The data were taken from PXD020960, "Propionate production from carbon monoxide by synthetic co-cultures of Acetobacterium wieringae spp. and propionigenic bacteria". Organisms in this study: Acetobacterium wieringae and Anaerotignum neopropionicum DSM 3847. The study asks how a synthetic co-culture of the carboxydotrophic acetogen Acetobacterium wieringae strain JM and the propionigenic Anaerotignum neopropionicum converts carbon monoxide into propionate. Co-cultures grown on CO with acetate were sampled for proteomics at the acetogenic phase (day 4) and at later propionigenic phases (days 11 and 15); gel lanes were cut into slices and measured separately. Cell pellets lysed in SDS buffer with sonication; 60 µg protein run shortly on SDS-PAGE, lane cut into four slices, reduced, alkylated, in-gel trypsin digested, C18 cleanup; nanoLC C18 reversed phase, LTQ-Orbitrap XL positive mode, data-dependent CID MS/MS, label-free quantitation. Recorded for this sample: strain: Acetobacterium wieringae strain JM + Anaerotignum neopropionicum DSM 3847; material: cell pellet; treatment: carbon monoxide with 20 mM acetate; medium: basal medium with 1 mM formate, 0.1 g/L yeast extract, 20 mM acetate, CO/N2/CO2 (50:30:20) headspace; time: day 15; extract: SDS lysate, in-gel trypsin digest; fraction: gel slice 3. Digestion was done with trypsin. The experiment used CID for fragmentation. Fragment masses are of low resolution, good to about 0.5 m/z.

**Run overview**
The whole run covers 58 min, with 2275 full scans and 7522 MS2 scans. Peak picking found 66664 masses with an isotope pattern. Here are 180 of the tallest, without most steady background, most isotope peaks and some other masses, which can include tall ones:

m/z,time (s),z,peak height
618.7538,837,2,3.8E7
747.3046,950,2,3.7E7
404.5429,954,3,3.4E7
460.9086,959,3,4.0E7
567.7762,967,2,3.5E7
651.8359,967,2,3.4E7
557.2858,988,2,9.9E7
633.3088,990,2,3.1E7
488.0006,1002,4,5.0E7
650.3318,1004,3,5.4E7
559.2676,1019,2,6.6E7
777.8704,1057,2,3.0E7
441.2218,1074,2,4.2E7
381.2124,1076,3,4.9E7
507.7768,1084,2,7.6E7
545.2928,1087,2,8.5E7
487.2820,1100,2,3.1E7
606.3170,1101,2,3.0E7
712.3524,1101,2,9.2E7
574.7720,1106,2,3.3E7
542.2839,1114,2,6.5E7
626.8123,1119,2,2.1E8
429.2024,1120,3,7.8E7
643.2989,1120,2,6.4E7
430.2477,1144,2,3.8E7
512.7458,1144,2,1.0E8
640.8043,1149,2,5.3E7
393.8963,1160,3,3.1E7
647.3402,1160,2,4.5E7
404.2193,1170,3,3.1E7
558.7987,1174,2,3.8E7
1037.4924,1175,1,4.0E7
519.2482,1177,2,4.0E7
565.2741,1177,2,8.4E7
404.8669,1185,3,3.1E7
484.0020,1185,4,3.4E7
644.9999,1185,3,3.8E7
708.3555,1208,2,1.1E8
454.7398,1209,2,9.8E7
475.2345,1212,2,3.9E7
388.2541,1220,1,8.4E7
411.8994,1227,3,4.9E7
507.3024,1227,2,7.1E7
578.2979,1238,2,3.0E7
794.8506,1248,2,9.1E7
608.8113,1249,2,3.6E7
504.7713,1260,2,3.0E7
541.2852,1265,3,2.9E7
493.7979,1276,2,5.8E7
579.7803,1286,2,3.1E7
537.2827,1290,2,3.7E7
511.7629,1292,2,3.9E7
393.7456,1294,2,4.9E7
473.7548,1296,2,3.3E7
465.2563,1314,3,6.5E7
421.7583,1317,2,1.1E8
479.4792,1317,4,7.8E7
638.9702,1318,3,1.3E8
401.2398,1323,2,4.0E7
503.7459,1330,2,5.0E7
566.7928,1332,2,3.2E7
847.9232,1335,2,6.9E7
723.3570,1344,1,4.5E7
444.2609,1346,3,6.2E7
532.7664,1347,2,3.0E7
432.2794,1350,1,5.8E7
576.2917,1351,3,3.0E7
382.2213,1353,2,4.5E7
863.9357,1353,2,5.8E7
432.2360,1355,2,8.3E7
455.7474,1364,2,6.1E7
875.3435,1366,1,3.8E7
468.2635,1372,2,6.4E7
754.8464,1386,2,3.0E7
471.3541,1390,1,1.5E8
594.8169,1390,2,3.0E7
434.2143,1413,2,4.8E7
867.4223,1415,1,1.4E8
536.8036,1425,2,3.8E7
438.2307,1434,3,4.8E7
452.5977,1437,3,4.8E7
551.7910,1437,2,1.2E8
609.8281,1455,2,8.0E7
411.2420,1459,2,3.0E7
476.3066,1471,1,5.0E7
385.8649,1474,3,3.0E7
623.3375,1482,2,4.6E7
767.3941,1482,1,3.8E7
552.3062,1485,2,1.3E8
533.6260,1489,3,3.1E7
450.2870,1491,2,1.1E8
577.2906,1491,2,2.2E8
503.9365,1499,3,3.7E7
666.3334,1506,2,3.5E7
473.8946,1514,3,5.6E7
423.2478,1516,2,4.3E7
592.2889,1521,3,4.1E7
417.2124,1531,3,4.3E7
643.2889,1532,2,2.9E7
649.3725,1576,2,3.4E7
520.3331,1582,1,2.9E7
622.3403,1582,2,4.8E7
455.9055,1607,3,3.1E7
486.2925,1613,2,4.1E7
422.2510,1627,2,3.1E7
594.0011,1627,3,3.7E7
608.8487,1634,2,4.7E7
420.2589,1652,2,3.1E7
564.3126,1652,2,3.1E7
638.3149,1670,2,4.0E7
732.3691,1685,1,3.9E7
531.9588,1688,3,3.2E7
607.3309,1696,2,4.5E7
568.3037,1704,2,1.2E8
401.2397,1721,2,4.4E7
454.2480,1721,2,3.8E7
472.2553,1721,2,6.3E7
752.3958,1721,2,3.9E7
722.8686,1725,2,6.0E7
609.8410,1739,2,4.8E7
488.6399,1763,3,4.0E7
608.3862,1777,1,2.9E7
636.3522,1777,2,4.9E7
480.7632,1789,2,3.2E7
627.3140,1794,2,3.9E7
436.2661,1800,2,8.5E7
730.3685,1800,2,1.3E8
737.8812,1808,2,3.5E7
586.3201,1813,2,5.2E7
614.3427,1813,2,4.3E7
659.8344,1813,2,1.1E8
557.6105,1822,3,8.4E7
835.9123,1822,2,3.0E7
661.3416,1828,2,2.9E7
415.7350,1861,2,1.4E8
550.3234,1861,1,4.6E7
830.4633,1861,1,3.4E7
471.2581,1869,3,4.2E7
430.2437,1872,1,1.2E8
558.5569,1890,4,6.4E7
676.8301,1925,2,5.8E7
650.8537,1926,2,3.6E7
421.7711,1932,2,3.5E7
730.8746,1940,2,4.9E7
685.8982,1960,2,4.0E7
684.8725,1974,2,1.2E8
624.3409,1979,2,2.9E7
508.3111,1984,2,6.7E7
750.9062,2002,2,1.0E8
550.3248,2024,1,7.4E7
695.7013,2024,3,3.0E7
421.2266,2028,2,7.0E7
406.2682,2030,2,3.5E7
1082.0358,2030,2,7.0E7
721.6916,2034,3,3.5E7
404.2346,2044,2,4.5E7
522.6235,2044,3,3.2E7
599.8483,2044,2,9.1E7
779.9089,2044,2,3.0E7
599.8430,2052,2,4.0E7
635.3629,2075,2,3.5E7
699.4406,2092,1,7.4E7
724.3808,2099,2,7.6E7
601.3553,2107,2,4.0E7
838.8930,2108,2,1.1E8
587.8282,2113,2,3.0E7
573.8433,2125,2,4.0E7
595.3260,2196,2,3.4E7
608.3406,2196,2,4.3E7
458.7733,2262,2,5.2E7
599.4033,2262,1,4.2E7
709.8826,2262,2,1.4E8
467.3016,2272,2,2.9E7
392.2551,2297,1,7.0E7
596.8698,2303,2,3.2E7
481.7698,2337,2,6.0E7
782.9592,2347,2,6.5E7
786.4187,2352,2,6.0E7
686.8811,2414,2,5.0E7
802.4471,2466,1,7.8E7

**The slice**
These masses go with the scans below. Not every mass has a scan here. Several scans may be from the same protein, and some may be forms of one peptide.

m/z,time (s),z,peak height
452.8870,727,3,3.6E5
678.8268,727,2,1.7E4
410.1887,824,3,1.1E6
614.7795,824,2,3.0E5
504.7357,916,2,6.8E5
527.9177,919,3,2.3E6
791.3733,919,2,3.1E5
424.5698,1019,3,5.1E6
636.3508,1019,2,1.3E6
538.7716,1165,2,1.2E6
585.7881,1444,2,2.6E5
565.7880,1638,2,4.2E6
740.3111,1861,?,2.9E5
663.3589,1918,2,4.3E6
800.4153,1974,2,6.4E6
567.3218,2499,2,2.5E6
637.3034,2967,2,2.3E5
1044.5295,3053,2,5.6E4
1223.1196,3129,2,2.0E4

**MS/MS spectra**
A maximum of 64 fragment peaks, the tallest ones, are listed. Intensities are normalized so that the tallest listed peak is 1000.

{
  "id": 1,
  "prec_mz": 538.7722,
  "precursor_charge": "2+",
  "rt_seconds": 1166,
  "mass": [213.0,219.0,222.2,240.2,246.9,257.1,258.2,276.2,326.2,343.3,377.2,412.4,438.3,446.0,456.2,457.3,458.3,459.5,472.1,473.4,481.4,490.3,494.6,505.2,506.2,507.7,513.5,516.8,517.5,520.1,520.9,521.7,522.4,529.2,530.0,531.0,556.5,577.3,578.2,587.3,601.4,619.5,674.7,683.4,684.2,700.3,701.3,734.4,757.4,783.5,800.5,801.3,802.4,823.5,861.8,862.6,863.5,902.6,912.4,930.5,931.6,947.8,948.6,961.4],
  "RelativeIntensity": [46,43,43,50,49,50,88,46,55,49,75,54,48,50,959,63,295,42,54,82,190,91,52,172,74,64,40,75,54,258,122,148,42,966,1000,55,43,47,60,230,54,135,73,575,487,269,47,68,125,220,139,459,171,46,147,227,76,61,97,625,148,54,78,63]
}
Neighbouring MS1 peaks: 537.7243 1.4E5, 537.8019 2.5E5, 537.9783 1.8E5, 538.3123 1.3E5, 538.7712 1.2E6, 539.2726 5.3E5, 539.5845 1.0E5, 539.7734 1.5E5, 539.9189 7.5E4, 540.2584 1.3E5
Best match: WRDELTEK, 0.99
Protein: Phage minor structural protein GP20 (CLNEO_07220, A0A136WG11, Anaerotignum neopropionicum)
Fragment ions:
| m/z | ion |
|---|---|
| 530.0 | parent-H2O^2+ |
| 930.5 | b7 |
| 683.4 | b5-NH3 |
| 801.3 | b6 |
| 458.3 | b3 |
| 700.3 | b5 |
| 587.3 | b4 |
| 783.5 | b6-H2O |
| 802.4 | b6 13C |
| 931.6 | b7 13C |
| 619.5 | y5 |
| 912.4 | b7-H2O |
| 490.3 | y4 |
| 258.2 | y2-H2O |
| 377.2 | y3 |
| 734.4 | y6 |
| 326.2 | b2-NH3 |
| 601.4 | y5-H2O |
| 343.3 | b2 |
| 701.3 | b5 13C |
| 276.2 | y2 |

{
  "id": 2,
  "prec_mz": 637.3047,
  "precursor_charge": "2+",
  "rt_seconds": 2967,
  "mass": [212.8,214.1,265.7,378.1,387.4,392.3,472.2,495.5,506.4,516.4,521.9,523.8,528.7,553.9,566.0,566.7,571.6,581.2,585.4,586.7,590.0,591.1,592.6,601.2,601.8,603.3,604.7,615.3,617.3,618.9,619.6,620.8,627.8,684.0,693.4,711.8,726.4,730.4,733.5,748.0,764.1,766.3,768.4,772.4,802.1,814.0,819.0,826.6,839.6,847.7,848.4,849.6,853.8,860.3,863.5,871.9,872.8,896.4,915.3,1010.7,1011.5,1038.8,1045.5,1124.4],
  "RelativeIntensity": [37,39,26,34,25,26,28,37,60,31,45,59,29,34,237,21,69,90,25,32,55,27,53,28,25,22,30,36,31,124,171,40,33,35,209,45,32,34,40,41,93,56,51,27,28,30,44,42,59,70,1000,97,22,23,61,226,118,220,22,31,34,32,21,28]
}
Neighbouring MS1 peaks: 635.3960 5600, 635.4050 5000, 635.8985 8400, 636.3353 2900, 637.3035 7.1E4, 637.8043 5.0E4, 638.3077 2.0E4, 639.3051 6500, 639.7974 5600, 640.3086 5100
Best match: TYLPAFAC(+57.02)SIM, 0.55
Protein: R-phenyllactate dehydratase beta subunit (fldC, A0A136WEH2, Anaerotignum neopropionicum), if the peptide is right
Fragment ions:
| m/z | ion |
|---|---|
| 896.4 | y8 |
| 693.4 | b6 |
| 764.1 | b7 |
| 581.2 | y5 |
| 378.1 | b3 |
| 1011.5 | b9 |
| 1124.4 | b10 |

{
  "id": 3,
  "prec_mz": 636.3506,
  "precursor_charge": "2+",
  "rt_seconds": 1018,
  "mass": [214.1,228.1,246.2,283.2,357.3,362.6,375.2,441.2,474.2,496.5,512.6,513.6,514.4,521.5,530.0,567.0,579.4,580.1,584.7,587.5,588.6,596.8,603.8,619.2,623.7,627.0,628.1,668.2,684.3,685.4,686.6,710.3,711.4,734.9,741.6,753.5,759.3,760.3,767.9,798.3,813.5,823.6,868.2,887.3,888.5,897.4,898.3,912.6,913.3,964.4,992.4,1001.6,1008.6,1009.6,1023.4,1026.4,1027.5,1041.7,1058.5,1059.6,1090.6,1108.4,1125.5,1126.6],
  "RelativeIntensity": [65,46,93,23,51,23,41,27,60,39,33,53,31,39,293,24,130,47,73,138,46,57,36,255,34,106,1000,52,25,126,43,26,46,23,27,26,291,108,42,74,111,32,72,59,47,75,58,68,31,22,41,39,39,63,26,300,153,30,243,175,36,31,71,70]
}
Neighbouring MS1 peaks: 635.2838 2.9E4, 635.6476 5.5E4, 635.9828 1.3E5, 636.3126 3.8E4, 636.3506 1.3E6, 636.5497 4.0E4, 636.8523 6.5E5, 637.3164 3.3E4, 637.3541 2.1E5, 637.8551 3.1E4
Best match: NVGNKGDIVEVK, 0.99
Protein: Large ribosomal subunit protein bL9 (rplI, A0A5D0WTW4, Acetobacterium wieringae)
Fragment ions:
| m/z | ion |
|---|---|
| 628.1 | parent-NH3^2+ |
| 1026.4 | b10 |
| 530.0 | y10^2+ |
| 759.3 | y7 |
| 1058.5 | y10 |
| 1059.6 | y10 13C |
| 1027.5 | b10 13C |
| 587.5 | y5 |
| 579.4 | y11^2+ |
| 685.4 | b7 or y6-NH3 |
| 760.3 | y7 13C |
| 627.0 | parent-H2O^2+ |
| 246.2 | y2 |
| 897.4 | b9 |
| 798.3 | b8 |
| 1125.5 | b11 |
| 214.1 | b2 |
| 474.2 | y4 |
| 668.2 | b7-NH3 |
| 588.6 | y5 13C |
| 228.1 | y2-H2O |
| 375.2 | y3 |
| 1008.6 | b10-H2O |
| 1001.6 | y9 |
| 1108.4 | b11-NH3 |
| 684.3 | y6-H2O |

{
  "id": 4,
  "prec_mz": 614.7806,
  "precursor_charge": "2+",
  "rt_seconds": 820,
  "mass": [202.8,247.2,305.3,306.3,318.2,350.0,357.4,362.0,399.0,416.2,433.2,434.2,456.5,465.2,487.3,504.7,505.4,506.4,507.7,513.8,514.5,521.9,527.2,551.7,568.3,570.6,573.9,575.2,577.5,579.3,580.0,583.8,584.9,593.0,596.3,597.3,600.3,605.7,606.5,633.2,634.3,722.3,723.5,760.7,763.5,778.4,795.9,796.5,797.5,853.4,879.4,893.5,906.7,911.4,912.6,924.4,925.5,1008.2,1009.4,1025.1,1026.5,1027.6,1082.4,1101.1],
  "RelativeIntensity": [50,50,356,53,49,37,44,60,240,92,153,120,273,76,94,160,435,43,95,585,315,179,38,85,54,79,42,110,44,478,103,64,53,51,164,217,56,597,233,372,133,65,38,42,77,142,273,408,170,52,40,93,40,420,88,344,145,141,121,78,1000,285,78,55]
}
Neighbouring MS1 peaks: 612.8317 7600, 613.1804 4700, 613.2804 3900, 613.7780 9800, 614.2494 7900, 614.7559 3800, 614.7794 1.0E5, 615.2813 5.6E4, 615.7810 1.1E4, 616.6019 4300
Best match: AMDDYKAETGK, 0.99
Protein: R-phenyllactate dehydratase beta subunit (fldC, A0A136WEH2, Anaerotignum neopropionicum)
Fragment ions:
| m/z | ion |
|---|---|
| 1026.5 | y9 |
| 605.7 | parent-H2O^2+ |
| 513.8 | y9^2+ |
| 579.3 | y10^2+ |
| 505.4 | y5 |
| 911.4 | y8 |
| 796.5 | y7 |
| 633.2 | y6 |
| 305.3 | y3 |
| 924.4 | b8 |
| 1027.6 | y9 13C |
| 456.5 | y8^2+ |
| 399.0 | y7^2+ |
| 797.5 | y7 13C |
| 596.3 | b5 |
| 433.2 | b4 |
| 925.5 | b8 13C |
| 778.4 | y7-H2O or b7-NH3 |
| 634.3 | y6 13C |
| 487.3 | y5-H2O |
| 893.5 | y8-H2O |
| 416.2 | y4-H2O |
| 912.6 | y8 13C |
| 1082.4 | b10 |
| 568.3 | a5 |
| 318.2 | b3 |
| 506.4 | y5 13C |

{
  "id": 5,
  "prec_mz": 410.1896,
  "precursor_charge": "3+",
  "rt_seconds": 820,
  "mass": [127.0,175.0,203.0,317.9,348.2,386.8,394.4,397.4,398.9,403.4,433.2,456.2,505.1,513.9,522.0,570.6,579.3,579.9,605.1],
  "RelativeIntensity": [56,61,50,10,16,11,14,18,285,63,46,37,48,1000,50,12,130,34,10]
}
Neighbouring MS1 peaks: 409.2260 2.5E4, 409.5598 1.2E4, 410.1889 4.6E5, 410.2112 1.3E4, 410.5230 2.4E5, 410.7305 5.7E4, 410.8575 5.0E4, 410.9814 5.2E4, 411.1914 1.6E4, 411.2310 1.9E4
Same neutral mass as scan 4, at another charge and at about the same time. The peaks in common include that scan's b4, y7^2+, y8^2+, y9^2+ and y10^2+.
Best match: AMDDYKAETGK, 0.99
Protein: R-phenyllactate dehydratase beta subunit (fldC, A0A136WEH2, Anaerotignum neopropionicum)
Fragment ions:
| m/z | ion |
|---|---|
| 513.9 | y9^2+ |
| 398.9 | y7^2+ |
| 579.3 | y10^2+ |
| 175.0 | a2 |
| 203.0 | b2 |
| 433.2 | b4 |
| 456.2 | y8^2+ |

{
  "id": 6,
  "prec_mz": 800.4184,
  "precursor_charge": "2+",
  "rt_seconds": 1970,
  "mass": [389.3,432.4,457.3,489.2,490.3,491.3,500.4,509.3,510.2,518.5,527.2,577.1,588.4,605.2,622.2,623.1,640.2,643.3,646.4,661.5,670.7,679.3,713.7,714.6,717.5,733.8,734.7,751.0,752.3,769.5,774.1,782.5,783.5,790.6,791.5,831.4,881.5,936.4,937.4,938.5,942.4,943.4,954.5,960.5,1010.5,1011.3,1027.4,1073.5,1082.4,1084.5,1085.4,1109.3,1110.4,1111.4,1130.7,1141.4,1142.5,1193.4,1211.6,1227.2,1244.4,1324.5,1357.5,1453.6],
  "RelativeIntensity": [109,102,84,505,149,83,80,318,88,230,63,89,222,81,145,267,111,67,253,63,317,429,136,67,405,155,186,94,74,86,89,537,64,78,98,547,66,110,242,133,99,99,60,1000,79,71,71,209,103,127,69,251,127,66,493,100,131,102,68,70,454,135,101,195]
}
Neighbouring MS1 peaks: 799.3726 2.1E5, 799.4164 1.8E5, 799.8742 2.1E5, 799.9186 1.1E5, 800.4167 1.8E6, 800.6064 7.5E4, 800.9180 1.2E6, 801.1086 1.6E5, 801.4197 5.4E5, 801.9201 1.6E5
Best match: EILNGLENAQELEK, 0.99
Protein: Phage minor structural protein GP20 (CLNEO_07220, A0A136WG11, Anaerotignum neopropionicum)
Fragment ions:
| m/z | ion |
|---|---|
| 960.5 | y8 |
| 831.4 | y7 |
| 1130.7 | y10 |
| 1244.4 | y11 |
| 679.3 | y12^2+ |
| 717.5 | y6 |
| 509.3 | b5-H2O |
| 623.1 | y11^2+ or b6-NH3 |
| 646.4 | y5 |
| 937.4 | b9-NH3 |
| 518.5 | y4 |
| 1073.5 | y9 |
| 1453.6 | b13 |
| 1324.5 | b12 |
| 938.5 | b9-NH3 13C |
| 640.2 | b6 |
| 936.4 | b9-H2O |
| 389.3 | y3 |
| 1082.4 | b10 |
| 1193.4 | b11-H2O |
| 1357.5 | y12 |
| 942.4 | y8-H2O |
| 943.4 | y8-NH3 |
| 791.5 | parent-H2O^2+ |
| 769.5 | b7 |
| 500.4 | y4-H2O |
| 1211.6 | b11 |
| 527.2 | b5 |
| 954.5 | b9 |

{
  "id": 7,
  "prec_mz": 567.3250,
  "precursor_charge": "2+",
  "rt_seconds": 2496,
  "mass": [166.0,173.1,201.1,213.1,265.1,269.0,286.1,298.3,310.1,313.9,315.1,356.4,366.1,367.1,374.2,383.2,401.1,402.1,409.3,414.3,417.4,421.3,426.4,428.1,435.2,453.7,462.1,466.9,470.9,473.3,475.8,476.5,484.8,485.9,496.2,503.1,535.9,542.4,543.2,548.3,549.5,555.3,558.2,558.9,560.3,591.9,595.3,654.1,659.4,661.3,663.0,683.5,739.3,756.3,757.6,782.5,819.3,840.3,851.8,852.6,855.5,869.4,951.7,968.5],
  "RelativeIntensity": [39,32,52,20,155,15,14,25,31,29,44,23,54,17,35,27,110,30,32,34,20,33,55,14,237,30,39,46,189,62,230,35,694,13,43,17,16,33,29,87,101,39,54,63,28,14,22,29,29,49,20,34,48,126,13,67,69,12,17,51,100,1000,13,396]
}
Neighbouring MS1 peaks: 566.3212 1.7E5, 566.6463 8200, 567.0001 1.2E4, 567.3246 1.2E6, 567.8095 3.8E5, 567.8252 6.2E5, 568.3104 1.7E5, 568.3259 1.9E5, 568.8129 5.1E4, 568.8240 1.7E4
Best match: WKGTSPVIVF, 0.99
Protein: R-phenyllactate dehydratase beta subunit (fldC, A0A136WEH2, Anaerotignum neopropionicum)
Fragment ions:
| m/z | ion |
|---|---|
| 869.4 | b8 |
| 484.8 | b9^2+ |
| 968.5 | b9 |
| 435.2 | b8^2+ |
| 475.8 | b9-H2O^2+ |
| 265.1 | y2 |
| 756.3 | b7 |
| 819.3 | y8 |
| 473.3 | b4 |
| 558.2 | parent-H2O^2+ |
| 661.3 | y6 |
| 739.3 | b7-NH3 |
| 315.1 | b2 |
| 166.0 | y1 |
| 560.3 | b5 |

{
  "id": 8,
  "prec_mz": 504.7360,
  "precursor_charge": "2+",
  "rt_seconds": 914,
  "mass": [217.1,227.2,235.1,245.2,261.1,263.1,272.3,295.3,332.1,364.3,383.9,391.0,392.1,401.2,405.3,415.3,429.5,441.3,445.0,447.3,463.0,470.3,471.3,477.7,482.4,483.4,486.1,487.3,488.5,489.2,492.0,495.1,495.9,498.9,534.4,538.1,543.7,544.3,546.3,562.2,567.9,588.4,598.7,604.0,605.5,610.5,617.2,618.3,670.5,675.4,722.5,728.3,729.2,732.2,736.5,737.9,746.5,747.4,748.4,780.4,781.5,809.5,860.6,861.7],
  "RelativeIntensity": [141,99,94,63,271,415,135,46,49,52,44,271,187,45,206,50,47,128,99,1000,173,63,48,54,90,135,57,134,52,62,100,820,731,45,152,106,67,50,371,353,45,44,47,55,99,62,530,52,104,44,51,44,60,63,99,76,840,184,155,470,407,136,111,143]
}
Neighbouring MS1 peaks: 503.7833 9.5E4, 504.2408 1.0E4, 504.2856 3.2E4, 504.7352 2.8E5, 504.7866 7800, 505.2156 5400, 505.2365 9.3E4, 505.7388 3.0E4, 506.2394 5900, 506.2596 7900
Best match: FDEAVGENK, 0.99
Protein: Phage minor structural protein GP20 (CLNEO_07220, A0A136WG11, Anaerotignum neopropionicum)
Fragment ions:
| m/z | ion |
|---|---|
| 447.3 | y4 |
| 746.5 | y7 |
| 617.2 | y6 |
| 263.1 | b2 |
| 546.3 | y5 |
| 562.2 | b5 |
| 261.1 | y2 |
| 747.4 | y7 13C |
| 463.0 | b4 |
| 235.1 | a2 |
| 245.2 | b2-H2O |
| 364.3 | a3 |
| 618.3 | y6 13C |
| 544.3 | b5-H2O |
| 728.3 | y7-H2O |

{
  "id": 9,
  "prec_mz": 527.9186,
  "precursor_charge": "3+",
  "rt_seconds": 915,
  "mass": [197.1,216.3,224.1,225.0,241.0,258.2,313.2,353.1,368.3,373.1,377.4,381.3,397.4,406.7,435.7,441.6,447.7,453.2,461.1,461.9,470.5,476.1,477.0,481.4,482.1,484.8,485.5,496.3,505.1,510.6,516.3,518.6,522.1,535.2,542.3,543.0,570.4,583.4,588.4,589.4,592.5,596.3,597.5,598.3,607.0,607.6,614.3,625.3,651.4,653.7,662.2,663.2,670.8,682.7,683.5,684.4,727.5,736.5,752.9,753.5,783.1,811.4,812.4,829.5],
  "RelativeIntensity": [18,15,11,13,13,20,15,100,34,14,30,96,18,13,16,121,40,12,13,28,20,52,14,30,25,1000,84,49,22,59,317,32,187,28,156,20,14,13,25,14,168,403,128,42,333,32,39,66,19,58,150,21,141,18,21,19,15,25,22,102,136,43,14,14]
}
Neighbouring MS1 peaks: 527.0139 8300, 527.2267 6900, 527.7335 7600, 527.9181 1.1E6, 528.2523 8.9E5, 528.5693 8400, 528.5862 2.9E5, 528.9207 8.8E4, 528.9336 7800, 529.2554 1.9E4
Best match: QLQEDSKQEDSFK, 0.99
Protein: Phage minor structural protein GP20 (CLNEO_07220, A0A136WG11, Anaerotignum neopropionicum)
Fragment ions:
| m/z | ion |
|---|---|
| 484.8 | y8^2+ |
| 596.3 | b5-H2O |
| 607.0 | y10^2+ |
| 522.1 | parent-H2O^3+ |
| 592.5 | b10-H2O^2+ |
| 542.3 | y9^2+ |
| 670.8 | y11^2+ |
| 441.6 | y7^2+ or y11-H2O^3+ |
| 753.5 | y6 |
| 381.3 | y3 |
| 625.3 | y5 |
| 496.3 | y4 |
| 811.4 | b7-H2O |
| 614.3 | b5 |
| 481.4 | b4-H2O |
| 377.4 | y6^2+ |
| 683.5 | b6-H2O |
| 829.5 | b7 |
| 812.4 | b7-H2O 13C |

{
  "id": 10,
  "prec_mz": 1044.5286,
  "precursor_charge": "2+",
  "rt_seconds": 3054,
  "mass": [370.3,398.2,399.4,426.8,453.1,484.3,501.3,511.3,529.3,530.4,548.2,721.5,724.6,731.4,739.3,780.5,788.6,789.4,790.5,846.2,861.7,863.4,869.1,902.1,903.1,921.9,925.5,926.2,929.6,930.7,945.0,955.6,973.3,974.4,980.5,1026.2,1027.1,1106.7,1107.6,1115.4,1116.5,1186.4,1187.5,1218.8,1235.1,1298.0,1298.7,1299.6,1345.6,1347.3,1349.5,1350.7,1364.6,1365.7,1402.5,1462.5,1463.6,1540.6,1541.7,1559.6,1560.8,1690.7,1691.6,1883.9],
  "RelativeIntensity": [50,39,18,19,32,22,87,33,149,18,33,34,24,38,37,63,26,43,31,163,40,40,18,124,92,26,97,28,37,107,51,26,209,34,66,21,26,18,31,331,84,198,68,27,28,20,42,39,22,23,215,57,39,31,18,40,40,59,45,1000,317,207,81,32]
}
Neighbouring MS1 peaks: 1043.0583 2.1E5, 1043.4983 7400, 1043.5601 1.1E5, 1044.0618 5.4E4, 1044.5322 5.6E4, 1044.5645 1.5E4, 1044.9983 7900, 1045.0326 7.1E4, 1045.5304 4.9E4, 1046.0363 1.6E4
Best match: GAVGIMPIYAPEELVHATGY, 0.99
Protein: R-phenyllactate dehydratase beta subunit (fldC, A0A136WEH2, Anaerotignum neopropionicum)
Fragment ions:
| m/z | ion |
|---|---|
| 1559.6 | y14 |
| 1115.4 | y10 |
| 1349.5 | y12 |
| 973.3 | b10 |
| 1690.7 | y15 |
| 1186.4 | y11 |
| 846.2 | y15^2+ |
| 529.3 | b6 |
| 930.7 | y17^2+ |
| 925.5 | b18^2+ |
| 501.3 | a6 |
| 1116.5 | y10 13C |
| 1691.6 | y15 13C |
| 1187.5 | y11 13C |
| 980.5 | y18^2+ |
| 780.5 | y14^2+ |
| 1540.6 | b15 |
| 1350.7 | y12 13C |
| 370.3 | a5 |
| 1463.6 | y13 13C |
| 1462.5 | y13 |
| 398.2 | b5 |
| 739.3 | b8 |
| 974.4 | b10 13C |
| 548.2 | y5 |
| 921.9 | y17-H2O^2+ |
| 530.4 | b6 13C |

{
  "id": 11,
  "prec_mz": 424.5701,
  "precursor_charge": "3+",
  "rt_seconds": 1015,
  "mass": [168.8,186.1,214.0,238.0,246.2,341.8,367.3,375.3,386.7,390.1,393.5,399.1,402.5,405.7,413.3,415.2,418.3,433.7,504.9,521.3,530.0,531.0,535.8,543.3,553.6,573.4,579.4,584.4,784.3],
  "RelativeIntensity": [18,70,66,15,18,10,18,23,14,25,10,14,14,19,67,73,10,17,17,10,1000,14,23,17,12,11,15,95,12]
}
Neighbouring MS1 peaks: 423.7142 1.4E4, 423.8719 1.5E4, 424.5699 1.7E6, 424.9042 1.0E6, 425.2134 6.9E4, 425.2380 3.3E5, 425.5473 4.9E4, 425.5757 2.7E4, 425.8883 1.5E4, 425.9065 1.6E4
Same neutral mass as scan 3, in a different charge state and at about the same time. Shared peaks include scan 3's b2, y3 and y10^2+.
Best match: NVGNKGDIVEVK, 0.90
Protein: Large ribosomal subunit protein bL9 (rplI, A0A5D0WTW4, Acetobacterium wieringae)
Fragment ions:
| m/z | ion |
|---|---|
| 530.0 | y10^2+ |
| 186.1 | a2 |
| 214.0 | b2 |
| 375.3 | y3 |

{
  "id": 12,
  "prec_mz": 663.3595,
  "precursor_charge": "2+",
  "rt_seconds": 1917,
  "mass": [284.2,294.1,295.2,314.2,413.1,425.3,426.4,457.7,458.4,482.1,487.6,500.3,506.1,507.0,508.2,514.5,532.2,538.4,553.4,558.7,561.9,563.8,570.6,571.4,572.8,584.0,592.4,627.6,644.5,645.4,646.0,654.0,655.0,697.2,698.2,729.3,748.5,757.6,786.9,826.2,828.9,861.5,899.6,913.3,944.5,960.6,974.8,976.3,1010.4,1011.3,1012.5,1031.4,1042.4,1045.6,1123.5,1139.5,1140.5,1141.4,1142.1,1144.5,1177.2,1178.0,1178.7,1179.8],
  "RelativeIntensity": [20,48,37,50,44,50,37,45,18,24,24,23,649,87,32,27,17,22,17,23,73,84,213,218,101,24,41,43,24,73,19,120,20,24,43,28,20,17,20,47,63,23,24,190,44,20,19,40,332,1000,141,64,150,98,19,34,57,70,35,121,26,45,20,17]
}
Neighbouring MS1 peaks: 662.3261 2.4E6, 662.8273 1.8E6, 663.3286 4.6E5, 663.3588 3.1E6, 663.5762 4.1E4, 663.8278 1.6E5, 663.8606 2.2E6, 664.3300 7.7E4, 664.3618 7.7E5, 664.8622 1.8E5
Best match: no confident match

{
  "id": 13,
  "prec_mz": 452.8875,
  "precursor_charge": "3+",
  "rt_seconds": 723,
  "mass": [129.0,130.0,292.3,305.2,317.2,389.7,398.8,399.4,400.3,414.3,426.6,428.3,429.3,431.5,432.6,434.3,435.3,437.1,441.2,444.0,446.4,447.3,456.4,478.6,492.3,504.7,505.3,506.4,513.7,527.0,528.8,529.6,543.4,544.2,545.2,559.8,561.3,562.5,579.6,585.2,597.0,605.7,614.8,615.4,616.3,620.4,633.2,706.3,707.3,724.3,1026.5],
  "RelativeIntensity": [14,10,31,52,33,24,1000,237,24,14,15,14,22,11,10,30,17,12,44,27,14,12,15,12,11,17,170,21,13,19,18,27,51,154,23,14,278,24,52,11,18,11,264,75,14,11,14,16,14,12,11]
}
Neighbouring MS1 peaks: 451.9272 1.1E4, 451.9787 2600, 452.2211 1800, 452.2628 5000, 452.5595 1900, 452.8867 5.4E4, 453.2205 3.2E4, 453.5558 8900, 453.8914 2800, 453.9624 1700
Compared with scan 5, this peptide measures about 128.09 Da heavier. Recurring here: that scan's y7^2+ and y10^2+. Moved by the same mass: that scan's b4 to 561.3 (b5 here).
Best match: KAMDDYKAETGK, 0.99
Protein: R-phenyllactate dehydratase beta subunit (fldC, A0A136WEH2, Anaerotignum neopropionicum)
Fragment ions:
| m/z | ion |
|---|---|
| 398.8 | y7^2+ |
| 561.3 | b5 |
| 614.8 | y11^2+ |
| 505.3 | y5 |
| 544.2 | b5-NH3 |
| 305.2 | y3 |
| 579.6 | y10^2+ |
| 543.4 | b5-H2O |
| 317.2 | y6^2+ |
| 434.3 | y4 |
| 389.7 | y7-H2O^2+ |
| 562.5 | b5 13C |
| 545.2 | b5-NH3 13C |
| 429.3 | b4-NH3 |
| 506.4 | y5 13C |

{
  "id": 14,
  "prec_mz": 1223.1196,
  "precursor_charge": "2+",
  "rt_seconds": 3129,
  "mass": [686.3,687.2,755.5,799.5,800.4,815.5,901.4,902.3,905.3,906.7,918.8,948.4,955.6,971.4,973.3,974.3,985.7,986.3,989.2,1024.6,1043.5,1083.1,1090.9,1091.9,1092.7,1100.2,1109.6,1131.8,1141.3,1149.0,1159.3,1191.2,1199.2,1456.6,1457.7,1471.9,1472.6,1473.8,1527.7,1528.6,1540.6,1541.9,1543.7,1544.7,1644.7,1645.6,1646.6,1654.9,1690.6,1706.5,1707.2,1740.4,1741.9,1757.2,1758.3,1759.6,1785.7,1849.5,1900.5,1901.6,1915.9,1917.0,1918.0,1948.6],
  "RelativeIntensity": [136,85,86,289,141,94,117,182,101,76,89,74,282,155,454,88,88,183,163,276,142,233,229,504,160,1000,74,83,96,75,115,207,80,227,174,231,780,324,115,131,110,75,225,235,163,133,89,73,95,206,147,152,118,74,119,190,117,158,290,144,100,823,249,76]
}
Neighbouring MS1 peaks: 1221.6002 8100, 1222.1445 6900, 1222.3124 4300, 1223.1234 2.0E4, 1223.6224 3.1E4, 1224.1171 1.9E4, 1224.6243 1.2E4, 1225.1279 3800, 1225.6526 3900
Against scan 10, this peptide measures about 357.18 Da heavier. Shared peaks include that scan's b10 and b15. Shifted by that mass: that scan's y5 to 905.3 (y8 here), y10 to 1472.6 (y13 here), y11 to 1543.7 (y14 here), y12 to 1706.5 (y15 here), y14 to 1917.0 (y17 here).
Best match: GAVGIMPIYAPEELVHATGYLPM(+15.99), 0.60 or GAVGIM(+15.99)PIYAPEELVHATGYLPM, 0.20 or GAVGIMPIYAPEELVH(+15.99)ATGYLPM, 0.15
Protein: R-phenyllactate dehydratase beta subunit (fldC, A0A136WEH2, Anaerotignum neopropionicum)
Fragment ions, taking the likeliest candidate:
| m/z | ion |
|---|---|
| 1917.0 | y17 |
| 1472.6 | y13 |
| 1091.9 | b21^2+ |
| 973.3 | b10 |
| 1473.8 | y13 13C |
| 955.6 | b10-H2O |
| 1024.6 | y18^2+ |
| 1918.0 | y17 13C |
| 1544.7 | y14 13C |
| 1543.7 | y14 |
| 1706.5 | y15 |
| 986.3 | y9-H2O |
| 902.3 | b9 |
| 1540.6 | b15 |
| 905.3 | y8 |
| 974.3 | b10 13C |
| 1199.2 | b12 |
| 1109.6 | y20^2+ |

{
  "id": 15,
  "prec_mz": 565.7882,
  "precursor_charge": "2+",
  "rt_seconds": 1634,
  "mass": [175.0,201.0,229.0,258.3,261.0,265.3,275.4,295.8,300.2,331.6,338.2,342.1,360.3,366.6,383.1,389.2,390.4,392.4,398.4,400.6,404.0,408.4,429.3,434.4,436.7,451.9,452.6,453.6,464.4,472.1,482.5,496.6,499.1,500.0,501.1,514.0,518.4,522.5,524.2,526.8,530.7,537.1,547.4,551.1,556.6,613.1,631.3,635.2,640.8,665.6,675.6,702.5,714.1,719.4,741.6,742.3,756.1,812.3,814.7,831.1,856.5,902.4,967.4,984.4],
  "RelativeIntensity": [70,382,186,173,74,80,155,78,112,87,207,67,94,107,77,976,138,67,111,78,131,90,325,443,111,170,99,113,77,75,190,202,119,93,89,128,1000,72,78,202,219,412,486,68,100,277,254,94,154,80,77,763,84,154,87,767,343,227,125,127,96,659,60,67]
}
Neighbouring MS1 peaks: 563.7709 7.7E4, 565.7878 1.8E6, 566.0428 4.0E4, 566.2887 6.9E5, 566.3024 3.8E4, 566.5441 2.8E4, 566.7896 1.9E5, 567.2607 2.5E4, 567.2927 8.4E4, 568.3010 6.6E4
Best match: DIAEALENQK, 0.99
Protein: Large ribosomal subunit protein bL9 (rplI, A0A5D0WTW4, Acetobacterium wieringae)
Fragment ions:
| m/z | ion |
|---|---|
| 518.4 | y4 |
| 389.2 | y3 |
| 742.3 | b7 |
| 702.5 | y6 |
| 902.4 | y8 |
| 201.0 | a2 |
| 429.3 | b4 |
| 631.3 | y5 |
| 229.0 | b2 |
| 451.9 | y8^2+ |
| 390.4 | y3 13C |
| 300.2 | b3 |
| 556.6 | parent-H2O^2+ |
| 856.5 | b8 |
| 984.4 | b9 |
| 967.4 | b9-NH3 |

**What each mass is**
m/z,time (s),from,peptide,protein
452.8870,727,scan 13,KAMDDYKAETGK,fldC
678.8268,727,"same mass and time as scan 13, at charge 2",KAMDDYKAETGK,fldC
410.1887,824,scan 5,AMDDYKAETGK,fldC
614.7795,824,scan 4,AMDDYKAETGK,fldC
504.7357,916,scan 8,FDEAVGENK,Phage minor structural protein GP20 (A0A136WG11)
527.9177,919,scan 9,QLQEDSKQEDSFK,Phage minor structural protein GP20 (A0A136WG11)
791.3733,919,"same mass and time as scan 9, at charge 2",QLQEDSKQEDSFK,Phage minor structural protein GP20 (A0A136WG11)
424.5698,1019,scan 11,NVGNKGDIVEVK,rplI
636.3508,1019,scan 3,NVGNKGDIVEVK,rplI
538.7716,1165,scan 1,WRDELTEK,Phage minor structural protein GP20 (A0A136WG11)
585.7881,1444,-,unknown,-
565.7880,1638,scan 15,DIAEALENQK,rplI
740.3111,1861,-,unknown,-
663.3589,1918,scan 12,unknown,-
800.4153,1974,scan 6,EILNGLENAQELEK,Phage minor structural protein GP20 (A0A136WG11)
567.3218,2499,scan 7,WKGTSPVIVF,fldC
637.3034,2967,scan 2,TYLPAFAC(+57.02)SIM (uncertain),"fldC, if the peptide is right"
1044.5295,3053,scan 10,GAVGIMPIYAPEELVHATGY,fldC
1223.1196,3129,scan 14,GAVGIMPIYAPEELVHATGYLPM(+15.99) (site uncertain),fldC

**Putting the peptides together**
- Scans 1, 6, 8 and 9: 4 peptides of Phage minor structural protein GP20 (CLNEO_07220, A0A136WG11, Anaerotignum neopropionicum). These scans cover residues 6-19, 51-63 and 97-113 of its 182 residues.
- Scans 3, 11 and 15: 2 peptides of Large ribosomal subunit protein bL9 (rplI, A0A5D0WTW4, Acetobacterium wieringae). These scans cover residues 11-22 and 97-106 of its 149 residues.
- Scans 4, 5, 7, 10, 13 and 14: 5 peptides of R-phenyllactate dehydratase beta subunit (fldC, A0A136WEH2, Anaerotignum neopropionicum). These scans cover residues 20-54 and 113-122 of its 374 residues. Scan 2 may belong here too.